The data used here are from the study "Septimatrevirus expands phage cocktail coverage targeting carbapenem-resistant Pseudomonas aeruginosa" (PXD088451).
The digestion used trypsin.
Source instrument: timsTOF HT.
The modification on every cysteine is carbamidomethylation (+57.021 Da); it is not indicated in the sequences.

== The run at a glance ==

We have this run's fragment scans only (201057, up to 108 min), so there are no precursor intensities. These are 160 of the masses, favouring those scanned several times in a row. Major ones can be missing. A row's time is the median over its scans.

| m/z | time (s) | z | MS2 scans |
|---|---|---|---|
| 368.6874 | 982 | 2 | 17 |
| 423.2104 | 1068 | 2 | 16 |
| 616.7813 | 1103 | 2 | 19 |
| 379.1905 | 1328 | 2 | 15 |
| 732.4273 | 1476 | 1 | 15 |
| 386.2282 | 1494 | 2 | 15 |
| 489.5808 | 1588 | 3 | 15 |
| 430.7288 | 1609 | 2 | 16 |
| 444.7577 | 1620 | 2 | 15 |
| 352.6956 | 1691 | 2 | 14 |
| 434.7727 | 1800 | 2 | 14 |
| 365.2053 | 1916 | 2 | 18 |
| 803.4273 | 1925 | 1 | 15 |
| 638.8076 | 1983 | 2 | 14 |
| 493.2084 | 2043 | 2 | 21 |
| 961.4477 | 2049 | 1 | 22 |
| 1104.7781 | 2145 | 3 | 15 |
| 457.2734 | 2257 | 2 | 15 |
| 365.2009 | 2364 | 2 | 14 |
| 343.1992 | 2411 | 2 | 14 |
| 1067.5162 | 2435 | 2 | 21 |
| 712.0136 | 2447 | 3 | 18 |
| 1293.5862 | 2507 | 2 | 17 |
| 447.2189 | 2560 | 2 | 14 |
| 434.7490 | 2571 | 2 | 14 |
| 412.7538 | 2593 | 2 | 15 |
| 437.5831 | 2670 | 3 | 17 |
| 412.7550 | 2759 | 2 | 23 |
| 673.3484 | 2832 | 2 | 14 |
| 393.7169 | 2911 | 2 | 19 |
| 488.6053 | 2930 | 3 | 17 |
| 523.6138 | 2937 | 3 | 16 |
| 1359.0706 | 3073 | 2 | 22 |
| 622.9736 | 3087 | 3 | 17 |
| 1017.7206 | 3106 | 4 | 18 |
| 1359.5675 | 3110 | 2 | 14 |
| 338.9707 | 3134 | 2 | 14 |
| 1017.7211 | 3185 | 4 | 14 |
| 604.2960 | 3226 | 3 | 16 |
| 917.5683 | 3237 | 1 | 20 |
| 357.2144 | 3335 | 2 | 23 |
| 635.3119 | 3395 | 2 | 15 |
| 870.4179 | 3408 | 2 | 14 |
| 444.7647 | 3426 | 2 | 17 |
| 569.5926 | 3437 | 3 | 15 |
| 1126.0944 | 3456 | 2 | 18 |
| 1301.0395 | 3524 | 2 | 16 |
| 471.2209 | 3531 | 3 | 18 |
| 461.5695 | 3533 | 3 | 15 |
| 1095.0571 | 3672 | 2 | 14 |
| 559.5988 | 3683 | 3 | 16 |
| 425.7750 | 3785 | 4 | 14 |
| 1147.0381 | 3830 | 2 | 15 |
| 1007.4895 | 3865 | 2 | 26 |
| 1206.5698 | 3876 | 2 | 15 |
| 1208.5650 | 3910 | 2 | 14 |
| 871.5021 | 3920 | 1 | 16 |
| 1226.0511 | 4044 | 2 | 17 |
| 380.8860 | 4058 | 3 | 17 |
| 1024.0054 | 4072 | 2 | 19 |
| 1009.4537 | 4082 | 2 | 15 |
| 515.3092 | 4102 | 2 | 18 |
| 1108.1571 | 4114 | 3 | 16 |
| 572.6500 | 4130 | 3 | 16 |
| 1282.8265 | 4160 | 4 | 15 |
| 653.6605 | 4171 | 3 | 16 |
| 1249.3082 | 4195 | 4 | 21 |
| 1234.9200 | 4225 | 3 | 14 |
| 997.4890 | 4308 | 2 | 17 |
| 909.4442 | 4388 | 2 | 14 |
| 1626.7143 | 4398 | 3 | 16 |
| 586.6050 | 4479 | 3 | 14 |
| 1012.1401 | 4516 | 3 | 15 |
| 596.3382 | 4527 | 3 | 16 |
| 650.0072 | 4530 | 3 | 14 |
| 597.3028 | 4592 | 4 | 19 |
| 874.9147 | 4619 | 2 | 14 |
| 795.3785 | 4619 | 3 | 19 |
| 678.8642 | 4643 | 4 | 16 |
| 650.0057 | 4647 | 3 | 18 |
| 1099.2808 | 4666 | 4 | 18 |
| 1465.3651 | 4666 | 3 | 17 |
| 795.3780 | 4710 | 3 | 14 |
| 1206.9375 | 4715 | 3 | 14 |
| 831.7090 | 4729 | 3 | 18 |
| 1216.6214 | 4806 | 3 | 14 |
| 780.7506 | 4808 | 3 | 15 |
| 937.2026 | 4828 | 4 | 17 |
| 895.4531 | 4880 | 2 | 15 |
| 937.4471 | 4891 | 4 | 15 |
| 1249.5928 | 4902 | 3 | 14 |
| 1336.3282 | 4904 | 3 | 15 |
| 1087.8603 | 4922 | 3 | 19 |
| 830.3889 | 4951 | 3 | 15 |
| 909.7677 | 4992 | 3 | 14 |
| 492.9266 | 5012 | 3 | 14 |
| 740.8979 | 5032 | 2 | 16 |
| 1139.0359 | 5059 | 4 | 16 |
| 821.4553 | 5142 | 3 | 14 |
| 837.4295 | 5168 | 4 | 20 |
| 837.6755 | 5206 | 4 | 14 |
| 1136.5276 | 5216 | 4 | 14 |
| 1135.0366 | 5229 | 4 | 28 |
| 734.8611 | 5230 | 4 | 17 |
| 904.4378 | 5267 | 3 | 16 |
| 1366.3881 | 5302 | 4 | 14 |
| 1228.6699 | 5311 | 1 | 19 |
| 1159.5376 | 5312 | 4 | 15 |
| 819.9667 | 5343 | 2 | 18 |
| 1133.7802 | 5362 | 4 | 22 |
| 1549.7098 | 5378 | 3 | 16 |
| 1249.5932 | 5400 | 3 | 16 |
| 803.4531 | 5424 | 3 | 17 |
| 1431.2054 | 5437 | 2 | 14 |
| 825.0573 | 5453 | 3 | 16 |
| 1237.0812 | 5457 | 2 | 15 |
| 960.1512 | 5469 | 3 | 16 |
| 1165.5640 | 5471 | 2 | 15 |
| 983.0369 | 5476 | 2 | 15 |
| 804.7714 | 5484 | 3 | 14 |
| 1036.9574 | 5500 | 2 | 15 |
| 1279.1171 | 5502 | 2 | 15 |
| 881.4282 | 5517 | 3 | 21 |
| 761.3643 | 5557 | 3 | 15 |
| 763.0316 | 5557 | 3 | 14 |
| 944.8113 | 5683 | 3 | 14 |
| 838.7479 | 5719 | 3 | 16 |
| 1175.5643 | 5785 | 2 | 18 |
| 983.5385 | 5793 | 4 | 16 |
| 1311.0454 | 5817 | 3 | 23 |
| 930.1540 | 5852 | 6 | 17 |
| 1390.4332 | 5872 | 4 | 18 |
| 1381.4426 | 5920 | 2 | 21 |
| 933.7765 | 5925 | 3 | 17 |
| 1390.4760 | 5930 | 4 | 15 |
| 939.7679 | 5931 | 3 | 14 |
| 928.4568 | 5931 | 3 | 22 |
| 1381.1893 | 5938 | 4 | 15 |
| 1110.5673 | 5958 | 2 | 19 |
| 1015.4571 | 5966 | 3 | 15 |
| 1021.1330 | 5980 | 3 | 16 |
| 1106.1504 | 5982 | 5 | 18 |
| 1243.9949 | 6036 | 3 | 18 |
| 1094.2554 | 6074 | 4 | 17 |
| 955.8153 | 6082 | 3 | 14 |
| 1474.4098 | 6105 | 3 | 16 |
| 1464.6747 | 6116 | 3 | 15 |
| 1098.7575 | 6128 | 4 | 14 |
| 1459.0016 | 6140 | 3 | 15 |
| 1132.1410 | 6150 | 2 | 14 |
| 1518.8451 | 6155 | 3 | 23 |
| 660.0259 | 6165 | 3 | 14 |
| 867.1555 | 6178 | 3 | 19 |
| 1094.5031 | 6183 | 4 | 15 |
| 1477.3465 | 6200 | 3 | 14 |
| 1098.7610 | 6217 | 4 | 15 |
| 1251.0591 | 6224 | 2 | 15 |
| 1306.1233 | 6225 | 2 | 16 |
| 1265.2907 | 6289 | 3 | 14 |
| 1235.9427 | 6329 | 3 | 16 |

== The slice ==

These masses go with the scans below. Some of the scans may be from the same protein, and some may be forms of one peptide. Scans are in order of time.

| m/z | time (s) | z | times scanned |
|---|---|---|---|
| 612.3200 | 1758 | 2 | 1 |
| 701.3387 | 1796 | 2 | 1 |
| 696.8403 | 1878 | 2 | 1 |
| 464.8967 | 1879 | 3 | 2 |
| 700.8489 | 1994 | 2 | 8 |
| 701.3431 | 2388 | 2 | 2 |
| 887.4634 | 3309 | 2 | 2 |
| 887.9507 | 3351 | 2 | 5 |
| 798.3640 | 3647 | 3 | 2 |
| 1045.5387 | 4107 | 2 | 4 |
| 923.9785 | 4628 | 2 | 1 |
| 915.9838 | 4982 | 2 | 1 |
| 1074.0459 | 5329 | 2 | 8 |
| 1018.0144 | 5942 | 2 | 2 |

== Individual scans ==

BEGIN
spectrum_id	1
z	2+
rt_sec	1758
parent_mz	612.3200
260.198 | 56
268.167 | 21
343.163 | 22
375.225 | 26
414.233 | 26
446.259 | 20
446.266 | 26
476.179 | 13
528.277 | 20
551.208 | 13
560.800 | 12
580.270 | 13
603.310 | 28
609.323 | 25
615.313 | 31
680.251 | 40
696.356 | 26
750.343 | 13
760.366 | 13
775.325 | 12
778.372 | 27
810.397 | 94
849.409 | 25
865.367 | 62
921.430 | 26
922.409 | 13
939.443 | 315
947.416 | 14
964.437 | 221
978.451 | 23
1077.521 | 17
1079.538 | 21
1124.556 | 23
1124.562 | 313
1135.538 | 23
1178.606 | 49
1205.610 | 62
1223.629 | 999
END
Match: none found

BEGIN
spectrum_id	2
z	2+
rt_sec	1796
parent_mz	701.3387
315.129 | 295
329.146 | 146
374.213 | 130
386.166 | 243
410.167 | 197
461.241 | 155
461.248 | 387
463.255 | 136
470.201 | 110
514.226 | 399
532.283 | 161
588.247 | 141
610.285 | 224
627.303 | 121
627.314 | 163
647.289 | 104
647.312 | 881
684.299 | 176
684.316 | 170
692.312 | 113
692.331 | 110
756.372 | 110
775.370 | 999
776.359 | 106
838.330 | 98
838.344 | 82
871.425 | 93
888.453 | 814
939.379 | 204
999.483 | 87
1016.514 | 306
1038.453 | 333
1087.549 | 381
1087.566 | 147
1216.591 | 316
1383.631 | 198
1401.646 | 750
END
Match: NAEAQLQN[Deamidated]ASAQR
Chance of being right: 99%
Lower-ranked matches: none in contention
Fragment assignments: 315.129: b3, 329.146: internal EAQ, 374.213: y3, 386.166: b4, 461.248: y4, 514.226: b5, 532.283: y5, 610.285: b6-NH3, 627.314: b6, 647.312: y6, 692.331: precursor-H2O++, 775.370: y7, 871.425: y8-NH3, 888.453: y8, 999.483: y9-NH3, 1016.514: y9, 1087.549: y10, 1216.591: y11

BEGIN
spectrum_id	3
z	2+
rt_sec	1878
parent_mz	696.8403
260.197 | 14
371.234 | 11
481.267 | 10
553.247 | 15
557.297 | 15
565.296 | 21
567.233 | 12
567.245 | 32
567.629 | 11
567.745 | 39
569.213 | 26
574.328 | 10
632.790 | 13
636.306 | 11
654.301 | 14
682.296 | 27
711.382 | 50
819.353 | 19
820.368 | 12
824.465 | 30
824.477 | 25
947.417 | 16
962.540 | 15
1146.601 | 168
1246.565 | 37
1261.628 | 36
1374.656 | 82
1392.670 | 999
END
Match: MDGQHLHQGELK
Chance of being right: 99%
Lower-ranked matches: none in contention
Fragment assignments: 260.197: y2, 371.234: y3-H2O, 481.267: y8++, 557.297: y5-NH3, 565.296: y10-NH3++, 567.245: b10++, 567.745: b10++ isotope, 569.213: b5, 574.328: y5, 654.301: a6, 682.296: b6, 711.382: y6, 819.353: b7, 824.465: y7, 947.417: b8, 1146.601: y10, 1246.565: b11, 1261.628: y11, 1392.670: precursor

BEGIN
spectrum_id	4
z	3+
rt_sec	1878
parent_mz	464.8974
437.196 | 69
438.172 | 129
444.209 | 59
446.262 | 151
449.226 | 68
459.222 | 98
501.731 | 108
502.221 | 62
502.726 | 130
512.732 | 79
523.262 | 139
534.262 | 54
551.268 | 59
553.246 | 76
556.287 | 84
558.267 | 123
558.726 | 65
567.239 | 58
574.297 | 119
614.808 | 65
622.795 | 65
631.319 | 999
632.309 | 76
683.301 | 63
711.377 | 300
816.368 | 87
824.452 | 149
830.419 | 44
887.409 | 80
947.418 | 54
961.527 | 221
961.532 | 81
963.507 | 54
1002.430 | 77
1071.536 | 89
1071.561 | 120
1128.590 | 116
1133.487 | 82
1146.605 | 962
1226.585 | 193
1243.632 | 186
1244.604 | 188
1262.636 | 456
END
The same neutral mass as scan 3, in a different charge state and at about the same time. Shared peaks include scan 3's b8, b10++, y6, y7 and y10.
Match: MDGQHLHQGELK
Chance of being right: 99%
Lower-ranked matches: none in contention
Fragment assignments: 438.172: internal DGQH, 446.262: y4, 459.222: precursor-NH3+++, 502.726: b9++, 558.726: b10-NH3++, 567.239: b10++, 622.795: y11-NH3++, 631.319: y11++, 711.377: y6, 824.452: y7, 947.418: b8, 961.527: y8, 1071.561: y9-H2O, 1128.590: y10-H2O, 1133.487: b10, 1146.605: y10, 1243.632: y11-H2O, 1244.604: y11-NH3

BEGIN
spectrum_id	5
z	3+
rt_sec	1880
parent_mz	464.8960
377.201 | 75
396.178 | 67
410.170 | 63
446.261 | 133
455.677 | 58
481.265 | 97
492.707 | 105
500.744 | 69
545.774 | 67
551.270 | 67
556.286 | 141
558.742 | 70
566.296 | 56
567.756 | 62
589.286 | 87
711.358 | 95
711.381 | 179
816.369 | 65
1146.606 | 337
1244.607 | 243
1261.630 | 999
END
Same neutral mass as scan 3, in a different charge state and at about the same time. Shared peaks include scan 3's y6, y8++, y10 and y11.
Match: MDGQHLHQGELK
Chance of being right: 90%
Lower-ranked matches: none in contention
Fragment assignments: 446.261: y4, 481.265: y8++, 711.381: y6, 1146.606: y10, 1244.607: y11-NH3, 1261.630: y11

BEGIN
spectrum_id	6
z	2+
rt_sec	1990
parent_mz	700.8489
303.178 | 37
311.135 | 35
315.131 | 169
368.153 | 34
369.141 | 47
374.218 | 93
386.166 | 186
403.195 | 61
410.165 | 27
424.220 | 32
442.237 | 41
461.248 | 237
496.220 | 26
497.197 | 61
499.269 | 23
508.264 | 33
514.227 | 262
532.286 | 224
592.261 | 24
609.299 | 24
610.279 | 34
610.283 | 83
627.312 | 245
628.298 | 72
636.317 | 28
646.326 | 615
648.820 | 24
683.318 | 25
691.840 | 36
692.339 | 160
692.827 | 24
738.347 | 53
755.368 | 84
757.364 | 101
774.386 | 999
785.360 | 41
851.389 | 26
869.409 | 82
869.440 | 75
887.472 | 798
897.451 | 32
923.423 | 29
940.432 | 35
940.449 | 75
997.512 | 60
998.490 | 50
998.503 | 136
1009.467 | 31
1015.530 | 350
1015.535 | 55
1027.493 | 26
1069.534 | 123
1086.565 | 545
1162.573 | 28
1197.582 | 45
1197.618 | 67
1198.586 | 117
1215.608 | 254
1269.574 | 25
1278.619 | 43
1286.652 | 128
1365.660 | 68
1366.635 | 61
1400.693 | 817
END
Against scan 2, the neutral mass is about 0.98 Da lighter. Shared peaks include that scan's b3, b4, b5, b6, y3, y4 and y5. Shifted by that mass: that scan's y6 to 646.326, y7 to 774.386, y8 to 887.472, y9 to 1015.530, y10 to 1086.565.
Match: NAEAQLQNASAQR
Chance of being right: 99%
Lower-ranked matches: none in contention
Fragment assignments: 303.178: y2, 315.131: b3, 368.153: b4-H2O, 369.141: b4-NH3, 374.218: y3, 386.166: b4, 461.248: y4, 496.220: b5-H2O, 497.197: b5-NH3, 499.269: y9-H2O++, 508.264: y9++, 514.227: b5, 532.286: y5, 609.299: b6-H2O, 610.283: b6-NH3, 627.312: b6, 646.326: y6, 691.840: precursor-H2O++, 692.339: precursor-NH3++, 738.347: b7-NH3, 755.368: b7, 757.364: y7-NH3, 774.386: y7, 869.409: b8, 887.472: y8, 923.423: b9-NH3, 940.449: b9, 997.512: y9-H2O, 998.503: y9-NH3, 1009.467: b10-H2O, 1015.530: y9, 1027.493: b10, 1069.534: y10-NH3, 1086.565: y10, 1198.586: y11-NH3, 1215.608: y11, 1286.652: y12, 1400.693: precursor

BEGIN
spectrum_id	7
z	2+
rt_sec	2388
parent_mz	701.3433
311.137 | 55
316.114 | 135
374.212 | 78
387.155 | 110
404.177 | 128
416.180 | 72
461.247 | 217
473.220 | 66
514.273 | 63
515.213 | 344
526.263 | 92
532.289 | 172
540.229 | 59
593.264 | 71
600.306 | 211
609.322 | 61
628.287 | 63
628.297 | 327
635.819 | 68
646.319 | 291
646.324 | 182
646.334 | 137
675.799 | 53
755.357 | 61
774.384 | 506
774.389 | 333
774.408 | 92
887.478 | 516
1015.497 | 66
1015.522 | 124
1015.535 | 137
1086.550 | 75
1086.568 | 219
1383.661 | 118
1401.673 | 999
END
Same precursor as scan 2, but 10 min later. A modification may sit on another residue here, which would move the fragments between the two sites. Shared peaks include that scan's y3, y4 and y5.
Match: N[Deamidated]AEAQLQNASAQR
Chance of being right: 98%
Lower-ranked matches: none in contention
Fragment assignments: 316.114: b3, 374.212: y3, 387.155: b4, 461.247: y4, 514.273: y5-H2O, 515.213: b5, 532.289: y5, 628.297: b6, 646.324: y6, 774.384: y7, 887.478: y8, 1015.522: y9, 1086.568: y10, 1401.673: precursor

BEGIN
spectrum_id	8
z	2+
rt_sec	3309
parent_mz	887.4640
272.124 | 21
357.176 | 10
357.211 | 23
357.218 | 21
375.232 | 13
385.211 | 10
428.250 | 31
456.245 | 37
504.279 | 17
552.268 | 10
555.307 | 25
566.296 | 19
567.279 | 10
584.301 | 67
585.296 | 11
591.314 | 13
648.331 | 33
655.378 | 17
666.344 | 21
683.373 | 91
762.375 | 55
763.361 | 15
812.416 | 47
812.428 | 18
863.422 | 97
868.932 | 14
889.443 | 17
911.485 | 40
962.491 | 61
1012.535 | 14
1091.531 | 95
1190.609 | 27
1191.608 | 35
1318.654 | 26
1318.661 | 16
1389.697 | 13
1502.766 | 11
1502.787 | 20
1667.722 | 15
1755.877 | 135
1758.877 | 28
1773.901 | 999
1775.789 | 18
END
Match: VGDIAQVEVTNGSESIR
Chance of being right: 90%
Lower-ranked matches: none in contention
Fragment assignments: 272.124: b3, 357.176: internal QVE, 357.211: a4, 375.232: y3, 385.211: b4, 428.250: a5, 456.245: b5, 504.279: y4, 566.296: b6-H2O, 567.279: b6-NH3, 584.301: b6, 591.314: y5, 648.331: y6, 655.378: a7, 666.344: b7-NH3, 683.373: b7, 762.375: y7, 812.416: b8, 863.422: y8, 911.485: b9, 962.491: y9, 1012.535: b10, 1091.531: y10, 1190.609: y11, 1191.608: y11 isotope, 1318.661: y12, 1389.697: y13, 1502.787: y14, 1773.901: precursor

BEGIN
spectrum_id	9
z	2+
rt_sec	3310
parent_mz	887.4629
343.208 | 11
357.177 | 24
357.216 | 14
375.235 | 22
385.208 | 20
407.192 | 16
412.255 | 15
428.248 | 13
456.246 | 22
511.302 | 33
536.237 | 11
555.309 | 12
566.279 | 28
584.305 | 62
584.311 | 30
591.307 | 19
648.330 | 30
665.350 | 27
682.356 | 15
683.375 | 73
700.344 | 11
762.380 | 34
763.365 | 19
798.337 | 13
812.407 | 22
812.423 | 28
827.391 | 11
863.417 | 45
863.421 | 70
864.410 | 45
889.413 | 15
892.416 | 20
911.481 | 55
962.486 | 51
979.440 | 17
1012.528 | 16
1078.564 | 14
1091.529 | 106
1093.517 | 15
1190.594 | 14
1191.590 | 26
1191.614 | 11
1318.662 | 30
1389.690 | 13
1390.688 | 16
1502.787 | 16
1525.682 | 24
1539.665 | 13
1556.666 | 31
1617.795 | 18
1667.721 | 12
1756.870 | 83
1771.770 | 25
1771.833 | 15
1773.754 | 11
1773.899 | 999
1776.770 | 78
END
The same precursor as scan 8 and at about the same time. Recurring here: scan 8's y7, y8, y9, y10, y11, y12, y13 and y14.
Match: VGDIAQVEVTNGSESIR
Chance of being right: 90%
Lower-ranked matches: none in contention
Fragment assignments: 357.177: internal QVE, 357.216: a4, 375.235: y3, 385.208: b4, 412.255: internal IAQV, 428.248: a5, 456.246: b5, 584.305: b6, 591.307: y5, 648.330: y6, 665.350: b7-H2O, 683.375: b7, 762.380: y7, 812.407: b8, 863.421: y8, 911.481: b9, 962.486: y9, 1012.528: b10, 1091.529: y10, 1190.594: y11, 1318.662: y12, 1389.690: y13, 1390.688: y13 isotope, 1502.787: y14, 1617.795: y15, 1773.899: precursor

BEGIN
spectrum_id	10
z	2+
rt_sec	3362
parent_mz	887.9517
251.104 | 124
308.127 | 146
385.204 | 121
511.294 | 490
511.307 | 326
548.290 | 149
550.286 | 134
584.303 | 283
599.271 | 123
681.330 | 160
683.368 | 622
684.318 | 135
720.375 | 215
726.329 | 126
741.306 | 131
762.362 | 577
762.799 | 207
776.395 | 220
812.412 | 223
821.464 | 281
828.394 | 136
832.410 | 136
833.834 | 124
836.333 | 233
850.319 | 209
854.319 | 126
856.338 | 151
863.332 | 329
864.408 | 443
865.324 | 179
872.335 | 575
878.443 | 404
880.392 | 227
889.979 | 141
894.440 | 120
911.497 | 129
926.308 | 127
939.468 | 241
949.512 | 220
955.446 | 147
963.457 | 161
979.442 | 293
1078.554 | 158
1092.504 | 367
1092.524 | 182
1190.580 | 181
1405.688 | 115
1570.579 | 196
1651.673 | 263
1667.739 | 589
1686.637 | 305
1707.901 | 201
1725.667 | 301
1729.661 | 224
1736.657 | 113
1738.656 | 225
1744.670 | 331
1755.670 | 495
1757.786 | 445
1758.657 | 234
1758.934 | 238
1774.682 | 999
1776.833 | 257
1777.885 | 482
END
Match: no reliable match

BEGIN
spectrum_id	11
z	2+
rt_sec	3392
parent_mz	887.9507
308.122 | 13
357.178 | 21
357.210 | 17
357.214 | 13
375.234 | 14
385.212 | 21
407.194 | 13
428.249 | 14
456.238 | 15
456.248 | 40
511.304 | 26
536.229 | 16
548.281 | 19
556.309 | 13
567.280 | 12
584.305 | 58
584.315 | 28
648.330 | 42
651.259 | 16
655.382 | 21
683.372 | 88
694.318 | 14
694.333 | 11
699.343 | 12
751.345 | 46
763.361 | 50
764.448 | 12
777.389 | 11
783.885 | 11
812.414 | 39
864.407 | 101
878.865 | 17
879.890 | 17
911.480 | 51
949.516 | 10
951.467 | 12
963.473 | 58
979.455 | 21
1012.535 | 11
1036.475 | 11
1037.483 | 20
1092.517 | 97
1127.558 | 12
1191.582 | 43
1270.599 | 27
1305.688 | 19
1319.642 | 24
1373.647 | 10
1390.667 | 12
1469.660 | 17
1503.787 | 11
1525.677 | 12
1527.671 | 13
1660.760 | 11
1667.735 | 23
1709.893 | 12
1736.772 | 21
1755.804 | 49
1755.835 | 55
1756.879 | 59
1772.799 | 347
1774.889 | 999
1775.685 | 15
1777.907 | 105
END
Compared with scan 8, the neutral mass is about 0.97 Da heavier. Recurring here: that scan's b5, b6, b7, b8, b9, b10, y3 and y6. Shifted by that mass: that scan's y7 to 763.361, y8 to 864.407, y9 to 963.473, y10 to 1092.517, y11 to 1191.582.
Match: VGDIAQVEVTN[Deamidated]GSESIR
Chance of being right: 99%
Lower-ranked matches: none in contention
Fragment assignments: 357.178: internal QVE, 357.214: a4, 375.234: y3, 385.212: b4, 428.249: a5, 456.248: b5, 556.309: a6, 567.280: b6-NH3, 584.305: b6, 648.330: y6, 683.372: b7, 763.361: y7, 812.414: b8, 864.407: y8, 911.480: b9, 963.473: y9, 1012.535: b10, 1092.517: y10, 1127.558: b11, 1191.582: y11, 1319.642: y12, 1373.647: y13-NH3, 1390.667: y13, 1469.660: b15-H2O, 1774.889: precursor

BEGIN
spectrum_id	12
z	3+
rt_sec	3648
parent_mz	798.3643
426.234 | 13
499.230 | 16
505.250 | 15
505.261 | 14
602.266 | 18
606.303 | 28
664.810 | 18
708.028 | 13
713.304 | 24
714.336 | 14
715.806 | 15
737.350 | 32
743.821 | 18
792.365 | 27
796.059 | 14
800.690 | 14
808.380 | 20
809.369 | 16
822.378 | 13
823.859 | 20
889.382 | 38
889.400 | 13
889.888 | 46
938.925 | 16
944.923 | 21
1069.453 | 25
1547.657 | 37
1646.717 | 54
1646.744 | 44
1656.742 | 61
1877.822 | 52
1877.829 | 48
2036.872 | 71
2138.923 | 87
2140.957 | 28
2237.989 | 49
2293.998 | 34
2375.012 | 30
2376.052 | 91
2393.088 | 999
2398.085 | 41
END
Match: VGVTCVMVTHDQEEAMTMAQR
Chance of being right: 99%
Lower-ranked matches: none in contention
Fragment assignments: 499.230: b5-H2O, 505.250: y4, 606.303: y5, 713.304: y18+++, 737.350: y6, 792.365: precursor-H2O+++, 808.380: y7, 823.859: y14++, 889.382: y15++, 889.888: y15++ isotope, 938.925: y16++, 944.923: b17++, 1069.453: y18++, 1547.657: y13, 1646.717: y14, 1656.742: b15, 2036.872: y17, 2293.998: y20

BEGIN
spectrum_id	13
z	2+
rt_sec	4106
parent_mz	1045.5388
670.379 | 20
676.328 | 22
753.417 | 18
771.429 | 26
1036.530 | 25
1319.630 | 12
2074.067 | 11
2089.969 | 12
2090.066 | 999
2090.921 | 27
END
Match: LGLSALDTPASTSSISGEEVR
Chance of being right: 60%
Lower-ranked matches: none in contention
Fragment assignments: 670.379: b7, 676.328: y6, 753.417: b8-H2O, 771.429: b8, 1036.530: precursor-H2O++, 1319.630: y13, 2090.066: precursor

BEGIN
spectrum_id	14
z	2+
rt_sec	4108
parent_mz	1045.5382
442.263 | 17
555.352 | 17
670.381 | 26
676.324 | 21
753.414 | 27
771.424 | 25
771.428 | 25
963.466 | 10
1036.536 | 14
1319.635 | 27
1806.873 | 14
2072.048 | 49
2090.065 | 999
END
Match: LGLSALDTPASTSSISGEEVR
Chance of being right: 90%
Lower-ranked matches: none in contention
Fragment assignments: 442.263: b5, 555.352: b6, 670.381: b7, 676.324: y6, 753.414: b8-H2O, 771.424: b8, 963.466: y9, 1036.536: precursor-H2O++, 1319.635: y13, 1806.873: y18, 2090.065: precursor

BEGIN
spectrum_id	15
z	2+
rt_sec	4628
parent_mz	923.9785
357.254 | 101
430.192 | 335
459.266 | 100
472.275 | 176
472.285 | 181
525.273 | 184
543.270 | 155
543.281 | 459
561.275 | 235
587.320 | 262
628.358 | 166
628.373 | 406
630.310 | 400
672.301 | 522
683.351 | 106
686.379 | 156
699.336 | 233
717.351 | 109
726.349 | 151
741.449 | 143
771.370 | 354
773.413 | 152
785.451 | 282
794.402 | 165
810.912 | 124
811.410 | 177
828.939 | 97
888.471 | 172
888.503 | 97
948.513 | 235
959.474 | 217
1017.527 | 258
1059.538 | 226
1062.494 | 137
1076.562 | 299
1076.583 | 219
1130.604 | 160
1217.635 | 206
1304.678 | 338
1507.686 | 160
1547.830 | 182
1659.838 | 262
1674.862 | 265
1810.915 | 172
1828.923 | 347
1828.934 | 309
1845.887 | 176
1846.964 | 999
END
Match: ATEQLSSLEM[Oxidation]IGVDPLK
Chance of being right: 99%
Lower-ranked matches: none in contention
Fragment assignments: 357.254: y3, 430.192: b4, 472.275: y4, 525.273: b5-H2O, 543.281: b5, 628.373: y6, 630.310: b6, 699.336: b7-H2O, 717.351: b7, 741.449: y7, 773.413: y14++, 828.939: y15-H2O++, 888.471: y8, 959.474: b9, 1017.527: y9, 1130.604: y10, 1217.635: y11, 1304.678: y12, 1674.862: y15

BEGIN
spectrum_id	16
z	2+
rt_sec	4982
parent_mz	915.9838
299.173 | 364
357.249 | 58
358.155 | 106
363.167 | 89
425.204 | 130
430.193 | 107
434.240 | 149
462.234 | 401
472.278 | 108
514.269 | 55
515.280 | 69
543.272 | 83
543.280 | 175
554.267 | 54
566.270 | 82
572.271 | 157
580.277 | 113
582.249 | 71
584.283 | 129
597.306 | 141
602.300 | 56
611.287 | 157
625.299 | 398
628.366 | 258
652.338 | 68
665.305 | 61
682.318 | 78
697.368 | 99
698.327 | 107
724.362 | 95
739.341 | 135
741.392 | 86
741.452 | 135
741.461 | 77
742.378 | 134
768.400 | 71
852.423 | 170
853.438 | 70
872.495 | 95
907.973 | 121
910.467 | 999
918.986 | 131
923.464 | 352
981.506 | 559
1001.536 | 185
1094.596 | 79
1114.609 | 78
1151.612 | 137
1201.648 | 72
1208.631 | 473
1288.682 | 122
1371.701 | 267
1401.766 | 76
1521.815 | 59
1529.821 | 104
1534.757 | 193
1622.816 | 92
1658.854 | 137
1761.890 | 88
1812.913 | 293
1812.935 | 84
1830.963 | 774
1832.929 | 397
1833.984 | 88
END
Against scan 15, the neutral mass is about 15.99 Da lighter. Shared peaks include that scan's b4, b5, y3, y4, y6 and y7. Shifted by that mass: that scan's y8 to 872.495, y9 to 1001.536, y10 to 1114.609, y11 to 1201.648, y12 to 1288.682.
Match: ATEQLSSLEMIGVDPLK
Chance of being right: 99%
Lower-ranked matches: none in contention
Fragment assignments: 357.249: y3, 430.193: b4, 472.278: y4, 515.280: a5, 543.280: b5, 628.366: y6, 741.452: y7, 872.495: y8, 1001.536: y9, 1114.609: y10, 1201.648: y11, 1288.682: y12, 1401.766: y13, 1529.821: y14, 1658.854: y15, 1830.963: precursor
Further peaks fit a co-eluting peptide: AQVYYGGLAPAGLFDYK/2 at m/z 916.96, with 299.173: b3, 425.204: y3, 462.234: b4, 572.271: y4, 625.299: b5, 682.318: b6, 739.341: b7, 742.378: y6, 852.423: b8, 910.467: y8, 923.464: b9, 981.506: y9, 1151.612: y11, 1208.631: y12, 1371.701: y13, 1534.757: y14, 1761.890: y16

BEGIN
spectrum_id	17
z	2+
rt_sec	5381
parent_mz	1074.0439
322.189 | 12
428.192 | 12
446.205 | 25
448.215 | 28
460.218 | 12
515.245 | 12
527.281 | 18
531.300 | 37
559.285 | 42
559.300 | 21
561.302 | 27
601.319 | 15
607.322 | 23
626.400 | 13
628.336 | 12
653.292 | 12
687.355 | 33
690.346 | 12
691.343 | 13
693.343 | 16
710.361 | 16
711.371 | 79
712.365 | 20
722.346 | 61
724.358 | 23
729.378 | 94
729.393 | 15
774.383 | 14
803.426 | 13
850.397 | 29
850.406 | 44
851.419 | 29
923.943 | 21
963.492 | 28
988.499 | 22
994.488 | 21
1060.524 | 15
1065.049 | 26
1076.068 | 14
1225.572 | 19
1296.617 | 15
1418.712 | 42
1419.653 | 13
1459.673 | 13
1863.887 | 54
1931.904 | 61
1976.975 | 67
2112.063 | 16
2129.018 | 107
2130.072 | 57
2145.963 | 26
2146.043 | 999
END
Match: ITMNVQSFDFIQN[Deamidated]GEVFR selected as M+1
Chance of being right: 75%
Lower-ranked matches: none in contention
Fragment assignments: 322.189: y2, 460.218: b4, 531.300: a5, 559.285: b5, 607.322: y5, 687.355: b6, 722.346: y6, 774.383: b7, 850.406: y7, 963.492: y8, 1225.572: y10, 1296.617: b11, 1459.673: y12, 1931.904: y16

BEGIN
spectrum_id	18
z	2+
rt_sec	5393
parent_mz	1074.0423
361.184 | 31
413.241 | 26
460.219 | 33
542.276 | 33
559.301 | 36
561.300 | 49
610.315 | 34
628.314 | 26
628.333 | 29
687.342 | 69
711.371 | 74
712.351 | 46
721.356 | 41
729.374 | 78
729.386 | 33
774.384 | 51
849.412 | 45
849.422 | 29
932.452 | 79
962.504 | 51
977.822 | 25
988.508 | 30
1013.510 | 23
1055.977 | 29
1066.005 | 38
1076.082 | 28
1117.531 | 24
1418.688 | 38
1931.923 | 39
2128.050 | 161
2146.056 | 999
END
Match: ITMNVQSFDFIQNGEVFR selected as M+2
Chance of being right: 90%
Lower-ranked matches: none in contention
Fragment assignments: 460.219: b4, 559.301: b5, 687.342: b6, 721.356: y6, 774.384: b7, 849.422: y7, 962.504: y8

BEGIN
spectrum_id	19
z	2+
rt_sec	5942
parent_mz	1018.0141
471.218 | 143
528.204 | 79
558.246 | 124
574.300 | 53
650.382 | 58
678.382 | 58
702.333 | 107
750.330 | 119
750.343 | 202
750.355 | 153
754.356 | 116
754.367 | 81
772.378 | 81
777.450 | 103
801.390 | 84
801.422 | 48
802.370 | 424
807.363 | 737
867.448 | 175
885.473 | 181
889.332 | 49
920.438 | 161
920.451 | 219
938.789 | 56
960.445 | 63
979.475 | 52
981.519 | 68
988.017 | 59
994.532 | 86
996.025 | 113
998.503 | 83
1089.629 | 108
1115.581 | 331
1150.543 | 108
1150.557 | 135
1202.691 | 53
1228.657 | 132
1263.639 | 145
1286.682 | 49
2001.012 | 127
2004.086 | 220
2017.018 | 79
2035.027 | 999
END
Match: NADGLSTLLMVLGPEEGYR
Chance of being right: 90%
Lower-ranked matches: none in contention
Fragment assignments: 471.218: b5, 558.246: b6, 750.343: y6, 754.367: b8-H2O, 772.378: b8, 807.363: y7, 867.448: b9-H2O, 885.473: b9, 920.451: y8, 998.503: b10-H2O, 1115.581: b11, 1150.557: y10, 1228.657: b12, 1263.639: y11, 2035.027: precursor

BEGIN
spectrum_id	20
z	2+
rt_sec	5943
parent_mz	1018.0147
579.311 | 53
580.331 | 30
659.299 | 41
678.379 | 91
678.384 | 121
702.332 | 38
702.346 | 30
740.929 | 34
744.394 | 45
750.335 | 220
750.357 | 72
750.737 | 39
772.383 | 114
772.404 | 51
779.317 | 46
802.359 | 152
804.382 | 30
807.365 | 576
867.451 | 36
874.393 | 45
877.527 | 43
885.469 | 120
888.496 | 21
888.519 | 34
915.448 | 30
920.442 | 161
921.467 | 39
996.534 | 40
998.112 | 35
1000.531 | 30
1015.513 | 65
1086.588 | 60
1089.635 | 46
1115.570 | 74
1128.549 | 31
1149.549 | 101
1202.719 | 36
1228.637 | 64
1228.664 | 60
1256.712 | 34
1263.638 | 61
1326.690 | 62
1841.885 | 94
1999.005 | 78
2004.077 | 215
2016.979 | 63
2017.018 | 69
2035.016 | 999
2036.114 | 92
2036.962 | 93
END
The same precursor as scan 19 and at about the same time. Shared peaks include that scan's b8, b9, b11, b12, y6, y7, y8 and y11.
Match: NADGLSTLLMVLGPEEGYR
Chance of being right: 90%
Lower-ranked matches: none in contention
Fragment assignments: 659.299: b7, 750.335: y6, 772.383: b8, 807.365: y7, 867.451: b9-H2O, 885.469: b9, 920.442: y8, 1115.570: b11, 1228.664: b12, 1263.638: y11, 2035.016: precursor

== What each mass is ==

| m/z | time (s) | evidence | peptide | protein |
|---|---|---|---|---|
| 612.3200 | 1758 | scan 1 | no label | - |
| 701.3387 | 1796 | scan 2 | NAEAQLQN[Deamidated]ASAQR | - |
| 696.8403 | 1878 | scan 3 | MDGQHLHQGELK | - |
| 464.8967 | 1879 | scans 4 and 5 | MDGQHLHQGELK | - |
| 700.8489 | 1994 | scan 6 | NAEAQLQNASAQR | - |
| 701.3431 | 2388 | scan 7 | N[Deamidated]AEAQLQNASAQR | - |
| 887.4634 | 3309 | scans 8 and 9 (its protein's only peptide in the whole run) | VGDIAQVEVTNGSESIR | Uncharacterized protein (A0A6M4B9R5) (rests on one peptide) |
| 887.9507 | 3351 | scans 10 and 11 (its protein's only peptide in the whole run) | VGDIAQVEVTN[Deamidated]GSESIR | Uncharacterized protein (A0A6M4B9R5) (rests on one peptide) |
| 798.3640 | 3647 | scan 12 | VGVTCVMVTHDQEEAMTMAQR | - |
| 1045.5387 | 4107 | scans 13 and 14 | LGLSALDTPASTSSISGEEVR | - |
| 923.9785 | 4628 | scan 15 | ATEQLSSLEM[Oxidation]IGVDPLK | - |
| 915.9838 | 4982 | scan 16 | ATEQLSSLEMIGVDPLK | - |
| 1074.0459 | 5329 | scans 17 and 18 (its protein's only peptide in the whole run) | ITMNVQSFDFIQNGEVFR selected as M+2 | Uncharacterized protein (A0A6M4B9R5) (rests on one peptide) |
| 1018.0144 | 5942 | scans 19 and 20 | NADGLSTLLMVLGPEEGYR | - |

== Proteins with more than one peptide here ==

- Scans 8, 9, 11 and 18: 2 peptides of Uncharacterized protein (A0A6M4B9R5, Pseudomonas phage Epa15). These scans cover residues 8-42 of its 63 residues. Scan 17 may belong here too.